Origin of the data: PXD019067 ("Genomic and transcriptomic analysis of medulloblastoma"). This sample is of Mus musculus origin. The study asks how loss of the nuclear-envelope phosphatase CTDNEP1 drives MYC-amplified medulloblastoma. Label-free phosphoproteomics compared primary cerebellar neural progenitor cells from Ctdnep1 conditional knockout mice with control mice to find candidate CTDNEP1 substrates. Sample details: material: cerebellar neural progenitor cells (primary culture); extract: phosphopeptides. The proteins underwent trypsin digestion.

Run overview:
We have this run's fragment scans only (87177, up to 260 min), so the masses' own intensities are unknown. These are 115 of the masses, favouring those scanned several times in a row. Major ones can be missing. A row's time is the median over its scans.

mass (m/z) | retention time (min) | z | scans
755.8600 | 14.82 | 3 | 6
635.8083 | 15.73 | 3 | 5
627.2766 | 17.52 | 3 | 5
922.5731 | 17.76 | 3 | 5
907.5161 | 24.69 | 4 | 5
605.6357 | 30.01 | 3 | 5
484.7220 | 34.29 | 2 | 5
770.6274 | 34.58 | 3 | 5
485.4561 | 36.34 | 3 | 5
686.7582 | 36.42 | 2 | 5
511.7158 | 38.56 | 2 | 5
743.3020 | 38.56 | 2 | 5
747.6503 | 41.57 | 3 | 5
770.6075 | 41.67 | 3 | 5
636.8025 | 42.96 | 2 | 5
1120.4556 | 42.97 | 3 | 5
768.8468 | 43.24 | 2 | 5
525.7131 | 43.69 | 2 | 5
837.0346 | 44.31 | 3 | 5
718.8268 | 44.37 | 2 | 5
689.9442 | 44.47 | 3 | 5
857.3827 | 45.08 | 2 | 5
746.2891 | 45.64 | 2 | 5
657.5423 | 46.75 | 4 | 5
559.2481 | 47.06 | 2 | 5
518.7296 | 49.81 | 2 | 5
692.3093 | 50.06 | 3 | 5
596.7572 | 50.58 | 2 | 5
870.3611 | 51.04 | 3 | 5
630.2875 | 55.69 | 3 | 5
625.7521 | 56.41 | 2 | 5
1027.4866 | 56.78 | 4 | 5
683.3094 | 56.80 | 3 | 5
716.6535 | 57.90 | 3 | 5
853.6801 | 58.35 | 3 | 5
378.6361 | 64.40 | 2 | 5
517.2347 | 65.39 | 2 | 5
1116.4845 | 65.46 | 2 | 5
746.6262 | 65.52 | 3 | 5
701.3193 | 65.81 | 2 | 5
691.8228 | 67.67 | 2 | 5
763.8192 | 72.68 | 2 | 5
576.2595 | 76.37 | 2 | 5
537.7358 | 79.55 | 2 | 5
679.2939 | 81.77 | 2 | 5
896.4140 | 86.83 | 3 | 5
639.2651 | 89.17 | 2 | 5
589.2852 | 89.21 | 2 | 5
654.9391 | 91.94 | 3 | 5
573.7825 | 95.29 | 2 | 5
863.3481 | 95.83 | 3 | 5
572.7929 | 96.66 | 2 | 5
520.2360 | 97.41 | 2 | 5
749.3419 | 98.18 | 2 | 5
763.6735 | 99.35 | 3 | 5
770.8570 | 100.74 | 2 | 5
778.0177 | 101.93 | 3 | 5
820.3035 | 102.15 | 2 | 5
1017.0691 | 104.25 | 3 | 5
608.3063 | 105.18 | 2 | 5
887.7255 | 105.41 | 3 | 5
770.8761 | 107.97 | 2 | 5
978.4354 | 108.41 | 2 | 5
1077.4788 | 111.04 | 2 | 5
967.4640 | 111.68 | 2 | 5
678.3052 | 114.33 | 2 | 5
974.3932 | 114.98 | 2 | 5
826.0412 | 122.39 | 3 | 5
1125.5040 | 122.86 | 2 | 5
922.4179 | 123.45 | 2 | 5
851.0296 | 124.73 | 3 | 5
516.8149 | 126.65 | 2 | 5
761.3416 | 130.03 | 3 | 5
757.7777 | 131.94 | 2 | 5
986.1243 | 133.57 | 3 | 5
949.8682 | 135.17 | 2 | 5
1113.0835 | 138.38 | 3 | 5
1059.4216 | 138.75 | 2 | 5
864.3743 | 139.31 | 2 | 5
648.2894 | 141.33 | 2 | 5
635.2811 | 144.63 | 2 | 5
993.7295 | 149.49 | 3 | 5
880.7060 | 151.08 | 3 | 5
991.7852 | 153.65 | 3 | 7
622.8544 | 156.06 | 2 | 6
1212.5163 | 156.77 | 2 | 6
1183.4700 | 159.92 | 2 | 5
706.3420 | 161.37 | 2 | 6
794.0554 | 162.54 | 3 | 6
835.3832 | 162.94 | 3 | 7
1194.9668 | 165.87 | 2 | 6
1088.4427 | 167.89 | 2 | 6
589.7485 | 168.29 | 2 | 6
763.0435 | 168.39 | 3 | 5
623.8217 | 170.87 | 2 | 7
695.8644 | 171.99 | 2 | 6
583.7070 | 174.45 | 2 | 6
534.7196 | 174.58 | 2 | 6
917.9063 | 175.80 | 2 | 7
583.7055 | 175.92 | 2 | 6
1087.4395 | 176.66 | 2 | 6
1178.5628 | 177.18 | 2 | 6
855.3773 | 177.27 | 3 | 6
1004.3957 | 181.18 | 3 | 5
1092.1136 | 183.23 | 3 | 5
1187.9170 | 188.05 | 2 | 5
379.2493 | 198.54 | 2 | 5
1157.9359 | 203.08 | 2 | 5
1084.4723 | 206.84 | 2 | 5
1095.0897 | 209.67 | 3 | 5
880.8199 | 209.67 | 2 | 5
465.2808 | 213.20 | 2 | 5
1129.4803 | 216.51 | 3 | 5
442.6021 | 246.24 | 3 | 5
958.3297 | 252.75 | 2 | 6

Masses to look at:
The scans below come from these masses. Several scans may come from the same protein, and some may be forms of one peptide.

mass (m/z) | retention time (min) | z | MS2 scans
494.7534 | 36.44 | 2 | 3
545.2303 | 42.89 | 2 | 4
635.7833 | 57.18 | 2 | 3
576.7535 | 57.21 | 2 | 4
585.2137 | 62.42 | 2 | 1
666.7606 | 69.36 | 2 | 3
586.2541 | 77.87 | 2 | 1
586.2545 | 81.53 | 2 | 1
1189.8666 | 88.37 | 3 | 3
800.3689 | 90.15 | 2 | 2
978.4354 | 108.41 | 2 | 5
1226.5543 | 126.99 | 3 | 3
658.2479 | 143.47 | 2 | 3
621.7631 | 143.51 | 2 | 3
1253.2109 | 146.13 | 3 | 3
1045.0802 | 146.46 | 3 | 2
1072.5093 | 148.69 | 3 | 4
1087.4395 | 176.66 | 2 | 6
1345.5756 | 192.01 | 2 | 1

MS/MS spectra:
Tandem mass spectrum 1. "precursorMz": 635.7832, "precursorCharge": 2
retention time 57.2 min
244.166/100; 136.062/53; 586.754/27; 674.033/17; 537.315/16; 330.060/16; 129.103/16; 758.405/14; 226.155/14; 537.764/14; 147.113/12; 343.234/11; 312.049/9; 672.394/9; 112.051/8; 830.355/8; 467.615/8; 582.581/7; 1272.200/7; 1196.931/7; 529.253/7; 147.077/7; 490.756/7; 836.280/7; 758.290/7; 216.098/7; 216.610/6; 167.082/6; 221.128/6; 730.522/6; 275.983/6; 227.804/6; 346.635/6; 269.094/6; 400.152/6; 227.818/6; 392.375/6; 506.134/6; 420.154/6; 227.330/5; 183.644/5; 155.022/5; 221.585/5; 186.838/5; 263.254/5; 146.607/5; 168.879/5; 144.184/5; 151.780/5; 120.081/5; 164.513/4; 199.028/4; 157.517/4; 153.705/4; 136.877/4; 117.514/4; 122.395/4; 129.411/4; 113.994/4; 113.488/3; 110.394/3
First choice: SSQS[Phospho]ESEIVPK
Conf.: tentative, 55%
Close rivals: S[Phospho]SQSESEIVPK - speculative, 25%; SS[Phospho]QSESEIVPK - speculative, 10%
Peak annotations for the leading candidate: 129.103 y_1-H2O; 147.077 a_2; 147.113 y_1; 226.155 y_2-H2O; 244.166 y_2; 343.234 y_3; 672.394 y_6; 830.355 b_8-H3PO4

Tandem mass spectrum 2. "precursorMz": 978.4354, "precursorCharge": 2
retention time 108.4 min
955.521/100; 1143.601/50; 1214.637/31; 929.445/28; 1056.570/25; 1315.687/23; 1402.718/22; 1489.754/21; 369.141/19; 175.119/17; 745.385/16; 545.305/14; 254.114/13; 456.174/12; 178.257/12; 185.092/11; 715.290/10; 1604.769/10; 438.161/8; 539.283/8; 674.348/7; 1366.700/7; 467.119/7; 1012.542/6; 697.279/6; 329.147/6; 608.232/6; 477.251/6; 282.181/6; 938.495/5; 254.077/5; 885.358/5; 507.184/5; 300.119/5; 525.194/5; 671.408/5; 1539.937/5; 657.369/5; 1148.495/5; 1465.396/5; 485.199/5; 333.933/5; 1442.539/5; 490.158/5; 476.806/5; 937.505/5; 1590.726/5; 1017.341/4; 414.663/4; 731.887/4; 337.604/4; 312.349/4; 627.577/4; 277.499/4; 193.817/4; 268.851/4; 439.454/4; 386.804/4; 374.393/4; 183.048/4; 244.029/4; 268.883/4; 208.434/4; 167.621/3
First choice: SPS[Phospho]DSSTASTPIAEQIER
Conf.: fair, 70%
Close rivals: S[Phospho]PSDSSTASTPIAEQIER - speculative, 30%
Peak annotations for the leading candidate: 175.119 y_1; 185.092 b_2; 254.114 b_3-H3PO4; 282.181 int(PIA); 329.147 int(AEQ); 369.141 b_4-H3PO4; 456.174 b_5-H3PO4; 467.119 b_4; 539.283 int(PIAEQ); 545.305 y_4; 674.348 y_5; 715.290 b_8-H3PO4; 745.385 y_6; 929.445 precursor-H3PO4++; 937.505 y_8-H2O; 938.495 y_8-NH3; 955.521 y_8; 1056.570 y_9; 1143.601 y_10; 1214.637 y_11; 1315.687 y_12; 1402.718 y_13; 1489.754 y_14; 1604.769 y_15

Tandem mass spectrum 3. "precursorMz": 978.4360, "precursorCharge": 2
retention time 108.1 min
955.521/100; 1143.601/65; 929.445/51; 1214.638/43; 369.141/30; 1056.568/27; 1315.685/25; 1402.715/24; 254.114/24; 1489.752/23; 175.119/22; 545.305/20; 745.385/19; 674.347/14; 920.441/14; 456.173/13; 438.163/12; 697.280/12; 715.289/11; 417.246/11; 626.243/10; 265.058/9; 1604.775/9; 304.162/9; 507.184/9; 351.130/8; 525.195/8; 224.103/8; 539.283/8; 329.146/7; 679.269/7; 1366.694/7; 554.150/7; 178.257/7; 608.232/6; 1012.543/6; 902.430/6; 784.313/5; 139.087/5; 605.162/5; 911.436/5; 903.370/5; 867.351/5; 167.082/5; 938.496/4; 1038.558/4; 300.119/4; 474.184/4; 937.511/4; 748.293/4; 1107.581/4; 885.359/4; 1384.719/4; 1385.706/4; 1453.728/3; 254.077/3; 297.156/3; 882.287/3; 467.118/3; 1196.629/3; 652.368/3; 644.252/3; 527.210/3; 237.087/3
First choice: S[Phospho]PSDSSTASTPIAEQIER
Conf.: firm, 98%
Peak annotations: 167.082 b_2-H3PO4; 175.119 y_1; 254.114 b_3-H3PO4; 265.058 b_2; 300.119 int(PSD); 304.162 y_2; 329.146 int(AEQ); 369.141 b_4-H3PO4; 417.246 y_3; 456.173 b_5-H3PO4; 467.118 b_4; 474.184 int(PSDSS); 539.283 int(PIAEQ); 545.305 y_4; 554.150 b_5; 644.252 b_7-H3PO4; 652.368 int(PIAEQI); 674.347 y_5; 715.289 b_8-H3PO4; 745.385 y_6; 882.287 b_9-H2O; 903.370 b_10-H3PO4; 929.445 precursor-H3PO4++; 937.511 y_8-H2O; 938.496 y_8-NH3; 955.521 y_8; 1038.558 y_9-H2O; 1056.568 y_9; 1143.601 y_10; 1196.629 y_11-H2O; 1214.638 y_11; 1315.685 y_12; 1384.719 y_13-H2O; 1402.715 y_13; 1489.752 y_14; 1604.775 y_15

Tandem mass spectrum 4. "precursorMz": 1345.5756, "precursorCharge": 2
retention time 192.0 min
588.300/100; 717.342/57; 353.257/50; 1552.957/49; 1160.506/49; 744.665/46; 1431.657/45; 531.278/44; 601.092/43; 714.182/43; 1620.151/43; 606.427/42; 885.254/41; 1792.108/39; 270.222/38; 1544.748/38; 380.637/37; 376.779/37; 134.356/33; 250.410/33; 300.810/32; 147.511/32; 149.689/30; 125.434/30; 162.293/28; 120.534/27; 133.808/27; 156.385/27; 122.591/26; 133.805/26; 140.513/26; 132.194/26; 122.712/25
First choice: ET[Phospho]FASDTNEALASLDEAQEGPGETK
Conf.: tentative, 45%
Close rivals: ETFAS[Phospho]DTNEALASLDEAQEGPGETK - speculative, 35%; ETFASDT[Phospho]NEALASLDEAQEGPGETK - speculative, 10%
Peak annotations for the leading candidate: 531.278 y_5; 588.300 y_6; 717.342 y_7; 1160.506 y_11; 1431.657 y_14; 1544.748 y_15

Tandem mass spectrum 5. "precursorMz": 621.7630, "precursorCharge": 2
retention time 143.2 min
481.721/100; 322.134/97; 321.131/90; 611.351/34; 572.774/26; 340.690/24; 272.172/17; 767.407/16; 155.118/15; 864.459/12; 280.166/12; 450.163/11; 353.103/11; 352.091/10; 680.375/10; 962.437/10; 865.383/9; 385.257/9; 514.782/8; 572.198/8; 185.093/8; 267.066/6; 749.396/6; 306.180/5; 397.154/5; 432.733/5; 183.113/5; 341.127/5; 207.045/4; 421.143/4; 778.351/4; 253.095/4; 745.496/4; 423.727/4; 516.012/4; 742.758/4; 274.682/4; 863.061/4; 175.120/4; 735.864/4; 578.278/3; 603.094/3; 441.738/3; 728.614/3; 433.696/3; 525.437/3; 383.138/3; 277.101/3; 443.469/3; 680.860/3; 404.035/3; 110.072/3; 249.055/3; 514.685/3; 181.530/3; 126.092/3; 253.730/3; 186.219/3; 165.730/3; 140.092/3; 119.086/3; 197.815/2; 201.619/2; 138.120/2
First choice: S[Phospho]LPSS[Phospho]PELPR
Conf.: firm, 99%
Peak annotations: 175.120 y_1; 183.113 b_2-H3PO4; 185.093 int(PS); 253.095 a_2; 272.172 y_2; 280.166 b_3-H3PO4; 306.180 y_5++; 340.690 y_6-H3PO4++; 352.091 int(PSS[Phospho]); 385.257 y_3; 432.733 y_8-H3PO4++; 481.721 y_8++; 572.774 precursor-H3PO4++; 611.351 y_5; 680.375 y_6-H3PO4; 767.407 y_7-H3PO4; 778.351 y_6; 864.459 y_8-H3PO4; 865.383 y_7; 962.437 y_8

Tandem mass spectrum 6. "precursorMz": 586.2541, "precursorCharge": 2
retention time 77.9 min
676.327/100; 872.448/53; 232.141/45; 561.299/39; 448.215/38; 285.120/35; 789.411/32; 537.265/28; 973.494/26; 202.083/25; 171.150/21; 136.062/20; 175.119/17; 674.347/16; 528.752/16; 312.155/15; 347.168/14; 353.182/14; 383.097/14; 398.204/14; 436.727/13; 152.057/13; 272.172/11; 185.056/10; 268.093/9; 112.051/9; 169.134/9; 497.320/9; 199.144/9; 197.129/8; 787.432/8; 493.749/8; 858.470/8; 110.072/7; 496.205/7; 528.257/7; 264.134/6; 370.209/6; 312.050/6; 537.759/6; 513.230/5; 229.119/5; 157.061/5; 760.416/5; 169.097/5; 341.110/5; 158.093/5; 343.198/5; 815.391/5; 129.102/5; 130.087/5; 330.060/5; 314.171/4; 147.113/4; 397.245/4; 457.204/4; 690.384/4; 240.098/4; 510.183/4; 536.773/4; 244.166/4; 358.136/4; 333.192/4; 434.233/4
First choice: SNT[Phospho]LDITDGR
Conf.: firm, 99%
Peak annotations: 158.093 y_1-NH3; 175.119 y_1; 185.056 b_2-NH3; 202.083 b_2; 229.119 int(LD); 232.141 y_2; 285.120 b_3-H3PO4; 347.168 y_3; 383.097 b_3; 398.204 b_4-H3PO4; 436.727 y_8-H3PO4++; 448.215 y_4; 493.749 y_9-H3PO4++; 513.230 b_5-H3PO4; 537.265 precursor-H3PO4++; 561.299 y_5; 676.327 y_6; 789.411 y_7; 872.448 y_8-H3PO4

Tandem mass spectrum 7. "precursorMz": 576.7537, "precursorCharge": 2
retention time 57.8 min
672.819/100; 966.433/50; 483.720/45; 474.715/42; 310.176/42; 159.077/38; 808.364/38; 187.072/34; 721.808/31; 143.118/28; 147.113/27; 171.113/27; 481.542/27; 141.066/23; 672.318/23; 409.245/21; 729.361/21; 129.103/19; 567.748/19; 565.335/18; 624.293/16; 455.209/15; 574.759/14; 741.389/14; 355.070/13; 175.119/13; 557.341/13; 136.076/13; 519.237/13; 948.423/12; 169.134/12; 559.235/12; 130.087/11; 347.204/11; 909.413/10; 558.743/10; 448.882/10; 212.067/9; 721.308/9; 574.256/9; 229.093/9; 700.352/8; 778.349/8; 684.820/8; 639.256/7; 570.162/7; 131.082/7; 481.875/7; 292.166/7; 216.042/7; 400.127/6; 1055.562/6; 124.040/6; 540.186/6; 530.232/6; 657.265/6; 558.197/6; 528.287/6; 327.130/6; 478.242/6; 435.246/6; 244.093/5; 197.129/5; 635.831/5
First choice: GEGTY[Phospho]GVVYK
Conf.: firm, 99%
Peak annotations: 129.103 y_1-H2O; 130.087 y_1-NH3; 136.076 imm. Y; 147.113 y_1; 159.077 a_2; 187.072 b_2; 216.042 imm. Y(ph); 244.093 b_3; 292.166 y_2-H2O; 310.176 y_2; 327.130 b_4-H2O; 400.127 int(Y[Phospho]GV); 409.245 y_3; 455.209 y_7++; 474.715 y_8-H2O++; 483.720 y_8++; 565.335 y_5; 567.748 precursor-H2O++; 570.162 b_5-H2O; 808.364 y_6; 909.413 y_7; 948.423 y_8-H2O; 966.433 y_8

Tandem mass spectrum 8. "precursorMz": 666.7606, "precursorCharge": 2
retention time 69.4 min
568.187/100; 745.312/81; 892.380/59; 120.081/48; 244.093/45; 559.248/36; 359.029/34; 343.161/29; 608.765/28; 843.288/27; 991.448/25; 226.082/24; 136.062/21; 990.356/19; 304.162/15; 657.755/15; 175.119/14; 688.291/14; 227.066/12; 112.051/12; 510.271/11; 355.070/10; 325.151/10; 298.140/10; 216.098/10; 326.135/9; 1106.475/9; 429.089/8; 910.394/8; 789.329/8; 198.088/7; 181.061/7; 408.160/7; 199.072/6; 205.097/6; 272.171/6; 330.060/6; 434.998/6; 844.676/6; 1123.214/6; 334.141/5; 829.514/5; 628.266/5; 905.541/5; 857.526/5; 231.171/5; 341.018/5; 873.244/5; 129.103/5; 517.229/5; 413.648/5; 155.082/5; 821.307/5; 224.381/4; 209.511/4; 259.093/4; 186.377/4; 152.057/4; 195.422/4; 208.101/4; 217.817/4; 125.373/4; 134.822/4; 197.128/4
First choice: QDVFGEGS[Phospho]EER
Conf.: firm, 99%
Peak annotations: 120.081 imm. F; 175.119 y_1; 205.097 int(FG); 216.098 a_2; 226.082 b_2-H2O; 227.066 b_2-NH3; 244.093 b_2; 259.093 int(EE); 304.162 y_2; 325.151 b_3-H2O; 326.135 b_3-NH3; 334.141 int(FGE); 343.161 b_3; 559.248 y_5-H3PO4; 657.755 precursor-H2O++; 688.291 y_6-H3PO4; 745.312 y_7-H3PO4; 843.288 y_7; 892.380 y_8-H3PO4; 990.356 y_8; 991.448 y_9-H3PO4; 1106.475 y_10-H3PO4

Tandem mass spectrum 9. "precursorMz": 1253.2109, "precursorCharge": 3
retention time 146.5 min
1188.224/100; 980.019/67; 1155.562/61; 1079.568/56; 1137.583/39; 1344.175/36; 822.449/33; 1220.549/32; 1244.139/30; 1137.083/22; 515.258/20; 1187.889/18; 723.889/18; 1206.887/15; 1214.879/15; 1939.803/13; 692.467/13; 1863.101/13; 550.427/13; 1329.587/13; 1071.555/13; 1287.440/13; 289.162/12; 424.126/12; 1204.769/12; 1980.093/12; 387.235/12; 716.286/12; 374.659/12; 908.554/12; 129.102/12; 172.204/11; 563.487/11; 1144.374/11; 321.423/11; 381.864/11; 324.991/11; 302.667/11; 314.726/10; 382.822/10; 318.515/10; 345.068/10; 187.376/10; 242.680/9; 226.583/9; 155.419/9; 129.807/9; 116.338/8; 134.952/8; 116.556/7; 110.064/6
First choice: KS[Phospho]PSS[Phospho]ES[Phospho]EAENVDAQPQSTVRPEEIPPIPENR
Conf.: speculative, 20%
Close rivals: KS[Phospho]PS[Phospho]SES[Phospho]EAENVDAQPQSTVRPEEIPPIPENR - speculative, 20%; KS[Phospho]PS[Phospho]S[Phospho]ESEAENVDAQPQSTVRPEEIPPIPENR - speculative, 15%; something else - tentative, 45%
Peak annotations for the leading candidate: 289.162 y_2; 515.258 y_4; 723.889 y_12++; 822.449 y_7; 980.019 y_17++; 1079.568 y_19++; 1137.083 y_20++; 1137.583 y_20++ isotope; 1220.549 precursor-H3PO4+++

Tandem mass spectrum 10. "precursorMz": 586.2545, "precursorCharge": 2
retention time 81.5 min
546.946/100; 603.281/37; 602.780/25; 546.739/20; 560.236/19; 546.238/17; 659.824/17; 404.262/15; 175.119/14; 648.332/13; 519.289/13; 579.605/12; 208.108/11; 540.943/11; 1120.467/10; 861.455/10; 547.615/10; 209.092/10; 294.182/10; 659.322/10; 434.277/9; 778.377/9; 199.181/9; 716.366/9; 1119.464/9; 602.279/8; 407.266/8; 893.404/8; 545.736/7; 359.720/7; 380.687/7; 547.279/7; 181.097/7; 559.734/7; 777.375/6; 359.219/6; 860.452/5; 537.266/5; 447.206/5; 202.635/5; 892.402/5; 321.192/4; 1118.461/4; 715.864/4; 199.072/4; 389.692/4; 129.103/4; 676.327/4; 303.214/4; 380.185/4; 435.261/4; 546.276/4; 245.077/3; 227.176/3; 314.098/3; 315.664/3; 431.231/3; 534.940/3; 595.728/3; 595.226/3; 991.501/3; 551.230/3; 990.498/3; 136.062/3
First choice: SNT[Phospho]LDITDGR
Conf.: speculative, 30%
Close rivals: S[Phospho]NTLDITDGR - speculative, 25%; S[Phospho]QEVEDKTR - speculative, 20%; something else - speculative, 25%
Peak annotations for the leading candidate: 175.119 y_1; 537.266 precursor-H3PO4++; 676.327 y_6

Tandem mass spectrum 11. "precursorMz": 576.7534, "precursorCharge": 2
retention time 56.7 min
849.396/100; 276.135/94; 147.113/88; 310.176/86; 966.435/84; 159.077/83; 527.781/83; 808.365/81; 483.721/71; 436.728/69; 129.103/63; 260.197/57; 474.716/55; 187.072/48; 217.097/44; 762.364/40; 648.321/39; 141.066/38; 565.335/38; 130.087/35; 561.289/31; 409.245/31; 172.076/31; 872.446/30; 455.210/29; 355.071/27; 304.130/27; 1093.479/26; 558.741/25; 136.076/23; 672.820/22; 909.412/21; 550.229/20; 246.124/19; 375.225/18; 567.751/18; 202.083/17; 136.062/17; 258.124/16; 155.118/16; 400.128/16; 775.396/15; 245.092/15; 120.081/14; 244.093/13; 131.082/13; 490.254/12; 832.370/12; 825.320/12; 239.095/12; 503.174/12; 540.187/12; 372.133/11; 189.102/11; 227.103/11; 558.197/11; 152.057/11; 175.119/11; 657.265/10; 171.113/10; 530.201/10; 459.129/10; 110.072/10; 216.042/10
Same precursor as scan 7. Recurring here: scan 7's y_2, y_3, y_5, y_6, y_7, y_7++, y_8 and y_8++.
First choice: GEGTY[Phospho]GVVYK
Conf.: firm, 99%
Peak annotations: 129.103 y_1-H2O; 130.087 y_1-NH3; 136.076 imm. Y; 147.113 y_1; 159.077 a_2; 187.072 b_2; 216.042 imm. Y(ph); 244.093 b_3; 310.176 y_2; 400.128 int(Y[Phospho]GV); 409.245 y_3; 455.210 y_7++; 459.129 int(GTY[Phospho]G); 474.716 y_8-H2O++; 483.721 y_8++; 565.335 y_5; 567.751 precursor-H2O++; 808.365 y_6; 825.320 b_8-H2O; 909.412 y_7; 966.435 y_8

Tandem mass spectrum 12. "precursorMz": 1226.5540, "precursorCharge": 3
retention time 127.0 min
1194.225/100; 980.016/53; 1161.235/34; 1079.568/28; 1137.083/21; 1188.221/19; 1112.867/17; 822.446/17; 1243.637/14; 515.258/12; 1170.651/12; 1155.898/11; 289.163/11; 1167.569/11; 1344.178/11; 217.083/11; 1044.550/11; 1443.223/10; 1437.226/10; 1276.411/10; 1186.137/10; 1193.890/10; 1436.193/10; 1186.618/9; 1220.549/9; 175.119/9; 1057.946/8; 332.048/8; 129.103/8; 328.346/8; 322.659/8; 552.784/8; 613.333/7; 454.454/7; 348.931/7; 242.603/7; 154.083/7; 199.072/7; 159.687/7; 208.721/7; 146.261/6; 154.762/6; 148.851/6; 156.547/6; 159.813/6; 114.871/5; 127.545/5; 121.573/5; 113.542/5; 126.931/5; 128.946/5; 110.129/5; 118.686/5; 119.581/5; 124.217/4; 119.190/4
First choice: KS[Phospho]PSSES[Phospho]EAENVDAQPQSTVRPEEIPPIPENR
Conf.: speculative, 25%
Close rivals: KS[Phospho]PSS[Phospho]ESEAENVDAQPQSTVRPEEIPPIPENR - speculative, 25%; KS[Phospho]PS[Phospho]SESEAENVDAQPQSTVRPEEIPPIPENR - speculative, 20%; KSPS[Phospho]SES[Phospho]EAENVDAQPQSTVRPEEIPPIPENR - speculative, 5%; something else - speculative, 25%
Peak annotations for the leading candidate: 175.119 y_1; 289.163 y_2; 515.258 y_4; 822.446 y_7; 980.016 y_17++; 1079.568 y_19++; 1137.083 y_20++; 1186.618 y_21++; 1193.890 precursor-H3PO4+++; 1220.549 precursor-H2O+++; 1243.637 y_22++

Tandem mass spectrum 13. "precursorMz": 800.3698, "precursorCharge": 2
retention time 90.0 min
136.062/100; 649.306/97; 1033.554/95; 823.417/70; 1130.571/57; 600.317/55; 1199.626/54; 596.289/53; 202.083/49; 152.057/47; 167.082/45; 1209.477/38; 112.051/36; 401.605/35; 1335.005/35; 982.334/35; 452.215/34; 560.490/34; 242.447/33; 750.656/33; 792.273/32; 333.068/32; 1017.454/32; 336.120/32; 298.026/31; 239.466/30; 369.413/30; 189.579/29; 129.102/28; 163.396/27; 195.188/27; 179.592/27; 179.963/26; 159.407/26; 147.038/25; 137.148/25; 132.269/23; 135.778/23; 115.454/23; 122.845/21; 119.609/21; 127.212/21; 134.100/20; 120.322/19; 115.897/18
First choice: SNTPS[Phospho]PLNLSSTSSK
Conf.: good, 90%
Peak annotations: 129.102 y_1-H2O; 202.083 b_2; 596.289 y_6; 600.317 y_12-H3PO4++; 649.306 y_12++; 823.417 y_8; 1033.554 y_10; 1199.626 y_12-H3PO4

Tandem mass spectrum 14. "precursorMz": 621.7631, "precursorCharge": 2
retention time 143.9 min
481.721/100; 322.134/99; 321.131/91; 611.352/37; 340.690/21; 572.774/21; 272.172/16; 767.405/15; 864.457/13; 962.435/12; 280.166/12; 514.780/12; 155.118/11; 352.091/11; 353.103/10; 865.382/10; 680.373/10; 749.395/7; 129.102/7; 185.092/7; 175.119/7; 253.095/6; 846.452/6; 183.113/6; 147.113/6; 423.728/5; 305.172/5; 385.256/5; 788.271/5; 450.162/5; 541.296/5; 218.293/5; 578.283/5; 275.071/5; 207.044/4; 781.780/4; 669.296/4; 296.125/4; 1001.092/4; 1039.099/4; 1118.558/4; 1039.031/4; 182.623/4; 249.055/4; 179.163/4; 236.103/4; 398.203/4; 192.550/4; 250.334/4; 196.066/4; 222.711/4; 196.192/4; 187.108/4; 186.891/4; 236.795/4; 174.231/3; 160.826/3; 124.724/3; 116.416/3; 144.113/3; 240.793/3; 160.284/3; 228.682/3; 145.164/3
Same precursor as scan 5. Recurring here: scan 5's y_1, y_2, y_3, y_5, y_7, y_8 and y_8++.
First choice: S[Phospho]LPSS[Phospho]PELPR
Conf.: firm, 99%
Peak annotations: 175.119 y_1; 183.113 b_2-H3PO4; 185.092 int(PS); 253.095 a_2; 272.172 y_2; 280.166 b_3-H3PO4; 340.690 y_6-H3PO4++; 352.091 int(PSS[Phospho]); 385.256 y_3; 481.721 y_8++; 572.774 precursor-H3PO4++; 611.352 y_5; 680.373 y_6-H3PO4; 767.405 y_7-H3PO4; 864.457 y_8-H3PO4; 865.382 y_7; 962.435 y_8

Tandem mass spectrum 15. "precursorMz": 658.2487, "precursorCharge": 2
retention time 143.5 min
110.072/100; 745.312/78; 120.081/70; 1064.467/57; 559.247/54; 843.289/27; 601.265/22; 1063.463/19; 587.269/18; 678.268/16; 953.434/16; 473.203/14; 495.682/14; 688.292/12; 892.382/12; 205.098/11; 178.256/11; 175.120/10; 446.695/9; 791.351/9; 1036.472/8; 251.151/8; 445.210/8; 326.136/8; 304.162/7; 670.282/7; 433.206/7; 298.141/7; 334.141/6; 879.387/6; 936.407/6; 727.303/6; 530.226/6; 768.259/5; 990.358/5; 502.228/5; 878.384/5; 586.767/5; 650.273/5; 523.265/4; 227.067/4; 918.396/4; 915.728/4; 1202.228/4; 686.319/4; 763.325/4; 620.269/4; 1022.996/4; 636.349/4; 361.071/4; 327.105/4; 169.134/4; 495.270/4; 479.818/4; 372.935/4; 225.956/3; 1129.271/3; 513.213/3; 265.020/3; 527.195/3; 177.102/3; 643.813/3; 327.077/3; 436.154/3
Relative to scan 8, the neutral mass is about 17.02 Da lighter. The peaks in common include scan 8's y_1, y_2, y_7 and y_8. Moved by the same mass: scan 8's b_2 to 227.067, b_3 to 326.136.
First choice: [Gln->pyro-Glu]-QDVFGEGS[Phospho]EER
Conf.: firm, 99%
Peak annotations: 120.081 imm. F; 175.120 y_1; 177.102 int(FG-CO); 205.098 int(FG); 227.067 b_2; 298.141 a_3; 304.162 y_2; 326.136 b_3; 334.141 int(FGE); 433.206 y_3; 445.210 a_4; 446.695 y_8-H3PO4++; 473.203 b_4; 495.682 y_8++; 502.228 y_4-H3PO4; 530.226 b_5; 559.247 y_5-H3PO4; 688.292 y_6-H3PO4; 745.312 y_7-H3PO4; 768.259 y_6-H2O; 843.289 y_7; 892.382 y_8-H3PO4; 990.358 y_8

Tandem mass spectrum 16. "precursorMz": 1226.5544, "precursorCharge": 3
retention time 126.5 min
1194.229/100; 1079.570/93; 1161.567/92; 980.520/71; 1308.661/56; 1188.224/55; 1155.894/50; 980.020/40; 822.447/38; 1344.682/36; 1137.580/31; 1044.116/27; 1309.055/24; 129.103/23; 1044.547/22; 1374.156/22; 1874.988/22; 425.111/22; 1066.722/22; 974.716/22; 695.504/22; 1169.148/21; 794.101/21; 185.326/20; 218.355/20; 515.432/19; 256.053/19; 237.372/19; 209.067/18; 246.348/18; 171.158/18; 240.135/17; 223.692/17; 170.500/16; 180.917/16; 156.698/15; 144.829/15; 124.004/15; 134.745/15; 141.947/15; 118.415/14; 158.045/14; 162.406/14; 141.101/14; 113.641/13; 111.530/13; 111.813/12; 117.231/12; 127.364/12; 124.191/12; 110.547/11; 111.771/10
First choice: KS[Phospho]PSSES[Phospho]EAENVDAQPQSTVRPEEIPPIPENR
Conf.: speculative, 20%
Close rivals: KS[Phospho]PSS[Phospho]ESEAENVDAQPQSTVRPEEIPPIPENR - speculative, 15%; KS[Phospho]PS[Phospho]SESEAENVDAQPQSTVRPEEIPPIPENR - speculative, 15%; something else - tentative, 50%
Peak annotations for the leading candidate: 822.447 y_7; 980.020 y_17++; 980.520 y_17++ isotope; 1079.570 y_19++

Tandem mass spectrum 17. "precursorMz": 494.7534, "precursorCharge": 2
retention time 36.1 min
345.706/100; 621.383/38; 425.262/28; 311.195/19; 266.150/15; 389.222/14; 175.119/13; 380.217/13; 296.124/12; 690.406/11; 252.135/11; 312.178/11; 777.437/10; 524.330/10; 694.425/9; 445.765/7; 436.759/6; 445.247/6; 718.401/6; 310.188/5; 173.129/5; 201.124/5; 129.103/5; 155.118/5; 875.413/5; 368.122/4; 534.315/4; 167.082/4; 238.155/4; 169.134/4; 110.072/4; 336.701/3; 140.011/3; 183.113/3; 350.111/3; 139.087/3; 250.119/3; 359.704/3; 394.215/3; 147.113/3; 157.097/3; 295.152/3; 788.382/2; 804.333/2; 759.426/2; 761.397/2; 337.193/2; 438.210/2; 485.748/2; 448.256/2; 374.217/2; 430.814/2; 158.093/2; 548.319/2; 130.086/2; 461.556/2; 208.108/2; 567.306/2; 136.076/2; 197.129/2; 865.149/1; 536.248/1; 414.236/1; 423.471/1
First choice: LSS[Phospho]PVLHR
Conf.: firm, 99%
Peak annotations: 110.072 imm. H; 158.093 y_1-NH3; 169.134 int(PV-CO); 173.129 a_2; 175.119 y_1; 183.113 b_2-H2O; 197.129 int(PV); 201.124 b_2; 295.152 y_2-NH3; 311.195 y_5++; 312.178 y_2; 345.706 y_6-H3PO4++; 350.111 b_3-H2O; 368.122 b_3; 389.222 y_7-H3PO4++; 425.262 y_3; 438.210 y_7++; 445.765 precursor-H3PO4++; 485.748 precursor-H2O++; 524.330 y_4; 621.383 y_5; 690.406 y_6-H3PO4; 777.437 y_7-H3PO4; 788.382 y_6; 875.413 y_7

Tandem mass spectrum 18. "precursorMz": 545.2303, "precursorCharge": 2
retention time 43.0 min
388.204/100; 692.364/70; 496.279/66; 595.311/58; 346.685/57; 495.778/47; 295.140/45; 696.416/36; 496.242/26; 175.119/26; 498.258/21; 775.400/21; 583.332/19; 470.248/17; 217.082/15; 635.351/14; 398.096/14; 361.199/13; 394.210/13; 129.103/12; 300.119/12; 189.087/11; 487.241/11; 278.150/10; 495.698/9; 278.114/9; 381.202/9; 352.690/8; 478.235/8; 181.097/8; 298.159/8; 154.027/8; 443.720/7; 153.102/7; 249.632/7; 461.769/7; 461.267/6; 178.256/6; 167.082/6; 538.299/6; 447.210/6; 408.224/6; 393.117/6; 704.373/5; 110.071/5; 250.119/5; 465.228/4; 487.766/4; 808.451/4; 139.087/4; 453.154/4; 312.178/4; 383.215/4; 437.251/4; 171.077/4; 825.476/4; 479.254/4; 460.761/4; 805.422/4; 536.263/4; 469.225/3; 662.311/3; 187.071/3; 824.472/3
First choice: SET[Phospho]PPHWR
Conf.: firm, 99%
Peak annotations: 110.071 imm. H; 175.119 y_1; 189.087 a_2; 217.082 b_2; 298.159 y_4++; 300.119 b_3-H3PO4; 346.685 y_5++; 361.199 y_2; 388.204 y_6-H3PO4++; 398.096 b_3; 496.242 precursor-H3PO4++; 498.258 y_3; 595.311 y_4; 692.364 y_5; 775.400 y_6-H3PO4

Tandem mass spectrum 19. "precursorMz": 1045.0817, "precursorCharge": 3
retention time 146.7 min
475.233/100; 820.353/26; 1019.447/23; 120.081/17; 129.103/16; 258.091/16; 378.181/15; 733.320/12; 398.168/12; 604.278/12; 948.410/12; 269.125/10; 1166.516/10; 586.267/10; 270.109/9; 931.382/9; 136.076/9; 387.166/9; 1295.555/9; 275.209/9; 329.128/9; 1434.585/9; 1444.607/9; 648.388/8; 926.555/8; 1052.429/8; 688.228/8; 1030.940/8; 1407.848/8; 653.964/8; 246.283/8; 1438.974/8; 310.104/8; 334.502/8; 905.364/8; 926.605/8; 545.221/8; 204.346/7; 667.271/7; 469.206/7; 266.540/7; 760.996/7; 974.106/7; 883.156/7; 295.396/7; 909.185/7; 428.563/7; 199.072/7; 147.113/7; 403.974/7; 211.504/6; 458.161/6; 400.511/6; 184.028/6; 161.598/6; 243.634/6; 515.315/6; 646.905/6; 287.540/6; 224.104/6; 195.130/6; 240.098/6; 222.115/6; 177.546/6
First choice: EGTQAS[Phospho]EGYFSQSQEEEFAQSEEPC[Carbamidomethyl]AK
Conf.: speculative, 35%
Close rivals: EGTQASEGYFSQS[Phospho]QEEEFAQSEEPC[Carbamidomethyl]AK - speculative, 25%; EGTQASEGYFS[Phospho]QSQEEEFAQSEEPC[Carbamidomethyl]AK - speculative, 15%; EGT[Phospho]QASEGYFSQSQEEEFAQSEEPC[Carbamidomethyl]AK - speculative, 10%
Peak annotations for the leading candidate: 120.081 imm. F; 129.103 y_1-H2O; 136.076 imm. Y; 147.113 y_1; 258.091 int(PC[Carbamidomethyl]); 270.109 b_3-H2O; 329.128 int(PC[Carbamidomethyl]A); 378.181 y_3; 398.168 b_4-H2O; 469.206 b_5-H2O; 475.233 y_4; 586.267 y_5-H2O; 604.278 y_5; 733.320 y_6; 820.353 y_7; 905.364 b_9-H3PO4; 931.382 y_8-NH3; 948.410 y_8; 1019.447 y_9; 1052.429 b_10-H3PO4; 1166.516 y_10; 1295.555 y_11

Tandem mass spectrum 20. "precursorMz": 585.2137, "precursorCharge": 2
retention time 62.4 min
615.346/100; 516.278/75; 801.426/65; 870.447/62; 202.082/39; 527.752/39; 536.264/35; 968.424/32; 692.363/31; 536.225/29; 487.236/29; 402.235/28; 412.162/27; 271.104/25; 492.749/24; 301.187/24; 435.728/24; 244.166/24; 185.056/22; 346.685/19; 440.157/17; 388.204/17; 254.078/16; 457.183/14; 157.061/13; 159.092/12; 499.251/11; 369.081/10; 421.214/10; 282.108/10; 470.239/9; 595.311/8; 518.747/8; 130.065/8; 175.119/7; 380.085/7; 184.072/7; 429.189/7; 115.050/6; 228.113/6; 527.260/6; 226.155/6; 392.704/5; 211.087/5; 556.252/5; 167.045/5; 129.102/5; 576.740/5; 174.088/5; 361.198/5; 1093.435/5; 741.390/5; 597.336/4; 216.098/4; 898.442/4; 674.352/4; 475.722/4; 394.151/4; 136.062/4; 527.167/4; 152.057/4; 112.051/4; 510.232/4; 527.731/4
Compared with scan 18, this peptide measures about 79.97 Da heavier. The peaks in common include scan 18's y_1, y_2, y_4, y_5 and y_5++.
First choice: S[Phospho]ET[Phospho]PPHWR
Conf.: good, 90%
Peak annotations: 159.092 imm. W; 175.119 y_1; 346.685 y_5++; 361.198 y_2; 380.085 b_3-H3PO4; 388.204 y_6-H3PO4++; 536.225 precursor-H3PO4++; 595.311 y_4; 692.363 y_5

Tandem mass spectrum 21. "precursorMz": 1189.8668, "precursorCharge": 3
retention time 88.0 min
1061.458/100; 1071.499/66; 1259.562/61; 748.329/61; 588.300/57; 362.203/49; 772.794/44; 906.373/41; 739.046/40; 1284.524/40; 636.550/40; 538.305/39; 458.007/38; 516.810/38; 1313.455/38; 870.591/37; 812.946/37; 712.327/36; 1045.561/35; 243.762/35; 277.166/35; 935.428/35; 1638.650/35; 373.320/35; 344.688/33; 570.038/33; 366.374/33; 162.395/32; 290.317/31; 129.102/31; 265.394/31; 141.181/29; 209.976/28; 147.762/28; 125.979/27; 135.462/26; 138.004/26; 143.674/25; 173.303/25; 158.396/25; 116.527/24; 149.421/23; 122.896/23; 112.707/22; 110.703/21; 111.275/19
First choice: KVEEGAEGDGVASNTQVQASALS[Phospho]PTPSEC[Carbamidomethyl]PESQK
Conf.: tentative, 45%
Close rivals: KVEEGAEGDGVASNTQVQAS[Phospho]ALSPTPSEC[Carbamidomethyl]PESQK - speculative, 5%; something else - tentative, 50%
Peak annotations for the leading candidate: 129.102 y_1-H2O; 362.203 y_3; 588.300 y_5; 748.329 y_6; 1061.458 y_9; 1071.499 b_11; 1259.562 y_11

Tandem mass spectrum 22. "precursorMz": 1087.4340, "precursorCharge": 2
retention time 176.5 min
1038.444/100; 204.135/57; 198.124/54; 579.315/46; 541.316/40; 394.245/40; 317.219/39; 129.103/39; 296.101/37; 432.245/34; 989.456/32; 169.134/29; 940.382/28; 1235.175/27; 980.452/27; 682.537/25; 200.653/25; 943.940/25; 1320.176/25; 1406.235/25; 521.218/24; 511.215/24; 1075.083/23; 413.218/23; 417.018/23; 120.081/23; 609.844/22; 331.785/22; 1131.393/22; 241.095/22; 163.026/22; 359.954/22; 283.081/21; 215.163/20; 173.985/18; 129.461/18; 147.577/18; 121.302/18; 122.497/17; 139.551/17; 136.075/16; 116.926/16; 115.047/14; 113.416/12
First choice: KS[Phospho]PVFSDEDS[Phospho]DLDFDIGK
Conf.: tentative, 50%
Close rivals: KS[Phospho]PVFS[Phospho]DEDSDLDFDIGK - tentative, 40%
Peak annotations for the leading candidate: 120.081 imm. F; 129.103 y_1-H2O; 198.124 b_2-H3PO4; 204.135 y_2; 296.101 b_2; 317.219 y_3; 394.245 b_4-H3PO4; 432.245 y_4; 541.316 b_5-H3PO4; 579.315 y_5; 1038.444 precursor-H3PO4++

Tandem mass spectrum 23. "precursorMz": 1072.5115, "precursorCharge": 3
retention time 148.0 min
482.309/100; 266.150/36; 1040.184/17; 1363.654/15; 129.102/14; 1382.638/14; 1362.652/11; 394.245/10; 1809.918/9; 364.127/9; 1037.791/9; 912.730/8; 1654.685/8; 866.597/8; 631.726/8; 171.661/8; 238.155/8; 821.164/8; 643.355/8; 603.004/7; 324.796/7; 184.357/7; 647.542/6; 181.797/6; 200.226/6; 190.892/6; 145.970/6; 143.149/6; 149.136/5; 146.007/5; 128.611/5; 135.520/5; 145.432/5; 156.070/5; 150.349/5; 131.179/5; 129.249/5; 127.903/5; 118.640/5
First choice: S[Phospho]PVKPMDSITSPSIAELHNSVTSC[Carbamidomethyl]DPPLR
Conf.: tentative, 60%
Close rivals: something else - tentative, 40%
Peak annotations: 266.150 b_3-H3PO4; 364.127 b_3; 394.245 b_4-H3PO4; 482.309 y_4; 1362.652 y_25++; 1382.638 y_12

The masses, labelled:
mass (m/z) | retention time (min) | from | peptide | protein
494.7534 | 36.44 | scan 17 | LSS[Phospho]PVLHR | Dbn1
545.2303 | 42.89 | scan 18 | SET[Phospho]PPHWR | Ppig
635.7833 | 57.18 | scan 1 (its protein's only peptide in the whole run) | SSQS[Phospho]ESEIVPK (site uncertain) | Hbs1l (rests on one peptide)
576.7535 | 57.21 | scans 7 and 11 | GEGTY[Phospho]GVVYK | Cdk2 (or a close relative)
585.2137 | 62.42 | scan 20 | S[Phospho]ET[Phospho]PPHWR | Ppig
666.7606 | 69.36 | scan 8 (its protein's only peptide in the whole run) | QDVFGEGS[Phospho]EER | Slc38a10 (rests on one peptide)
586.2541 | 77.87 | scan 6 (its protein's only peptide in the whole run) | SNT[Phospho]LDITDGR | Fryl (rests on one peptide)
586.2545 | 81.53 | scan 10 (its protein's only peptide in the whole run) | SNT[Phospho]LDITDGR (only a guess) | Fryl, if the peptide is right (rests on one peptide)
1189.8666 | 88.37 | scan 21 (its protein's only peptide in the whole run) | KVEEGAEGDGVASNTQVQASALS[Phospho]PTPSEC[Carbamidomethyl]PESQK (only a guess) | Ogfr, if the peptide is right (rests on one peptide)
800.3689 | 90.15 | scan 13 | SNTPS[Phospho]PLNLSSTSSK | Zeb2
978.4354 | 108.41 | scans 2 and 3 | S[Phospho]PSDSSTASTPIAEQIER | Dbn1
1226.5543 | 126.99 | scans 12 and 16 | KS[Phospho]PSSES[Phospho]EAENVDAQPQSTVRPEEIPPIPENR (only a guess) | Ppig, if the peptide is right
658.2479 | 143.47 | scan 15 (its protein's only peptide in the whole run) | [Gln->pyro-Glu]-QDVFGEGS[Phospho]EER | Slc38a10 (rests on one peptide)
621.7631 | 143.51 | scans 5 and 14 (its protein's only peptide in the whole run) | S[Phospho]LPSS[Phospho]PELPR | Tesk1 (rests on one peptide)
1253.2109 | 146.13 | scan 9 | KS[Phospho]PSS[Phospho]ES[Phospho]EAENVDAQPQSTVRPEEIPPIPENR (only a guess) | Ppig, if the peptide is right
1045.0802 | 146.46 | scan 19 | EGTQAS[Phospho]EGYFSQSQEEEFAQSEEPC[Carbamidomethyl]AK (site uncertain) | Dbn1
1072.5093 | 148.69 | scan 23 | S[Phospho]PVKPMDSITSPSIAELHNSVTSC[Carbamidomethyl]DPPLR (uncertain) | Zeb2, if the peptide is right
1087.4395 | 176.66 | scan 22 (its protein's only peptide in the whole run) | KS[Phospho]PVFSDEDS[Phospho]DLDFDIGK (site uncertain) | Mphosph10 (rests on one peptide)
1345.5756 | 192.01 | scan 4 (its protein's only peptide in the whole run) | ET[Phospho]FASDTNEALASLDEAQEGPGETK (site uncertain) | Phax (rests on one peptide)

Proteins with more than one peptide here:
- Scans 2, 3, 17 and 19: 3 peptides of Drebrin (Dbn1, Q9QXS6). These scans cover residues 140-147, 385-402 and 646-672 of its 706 residues.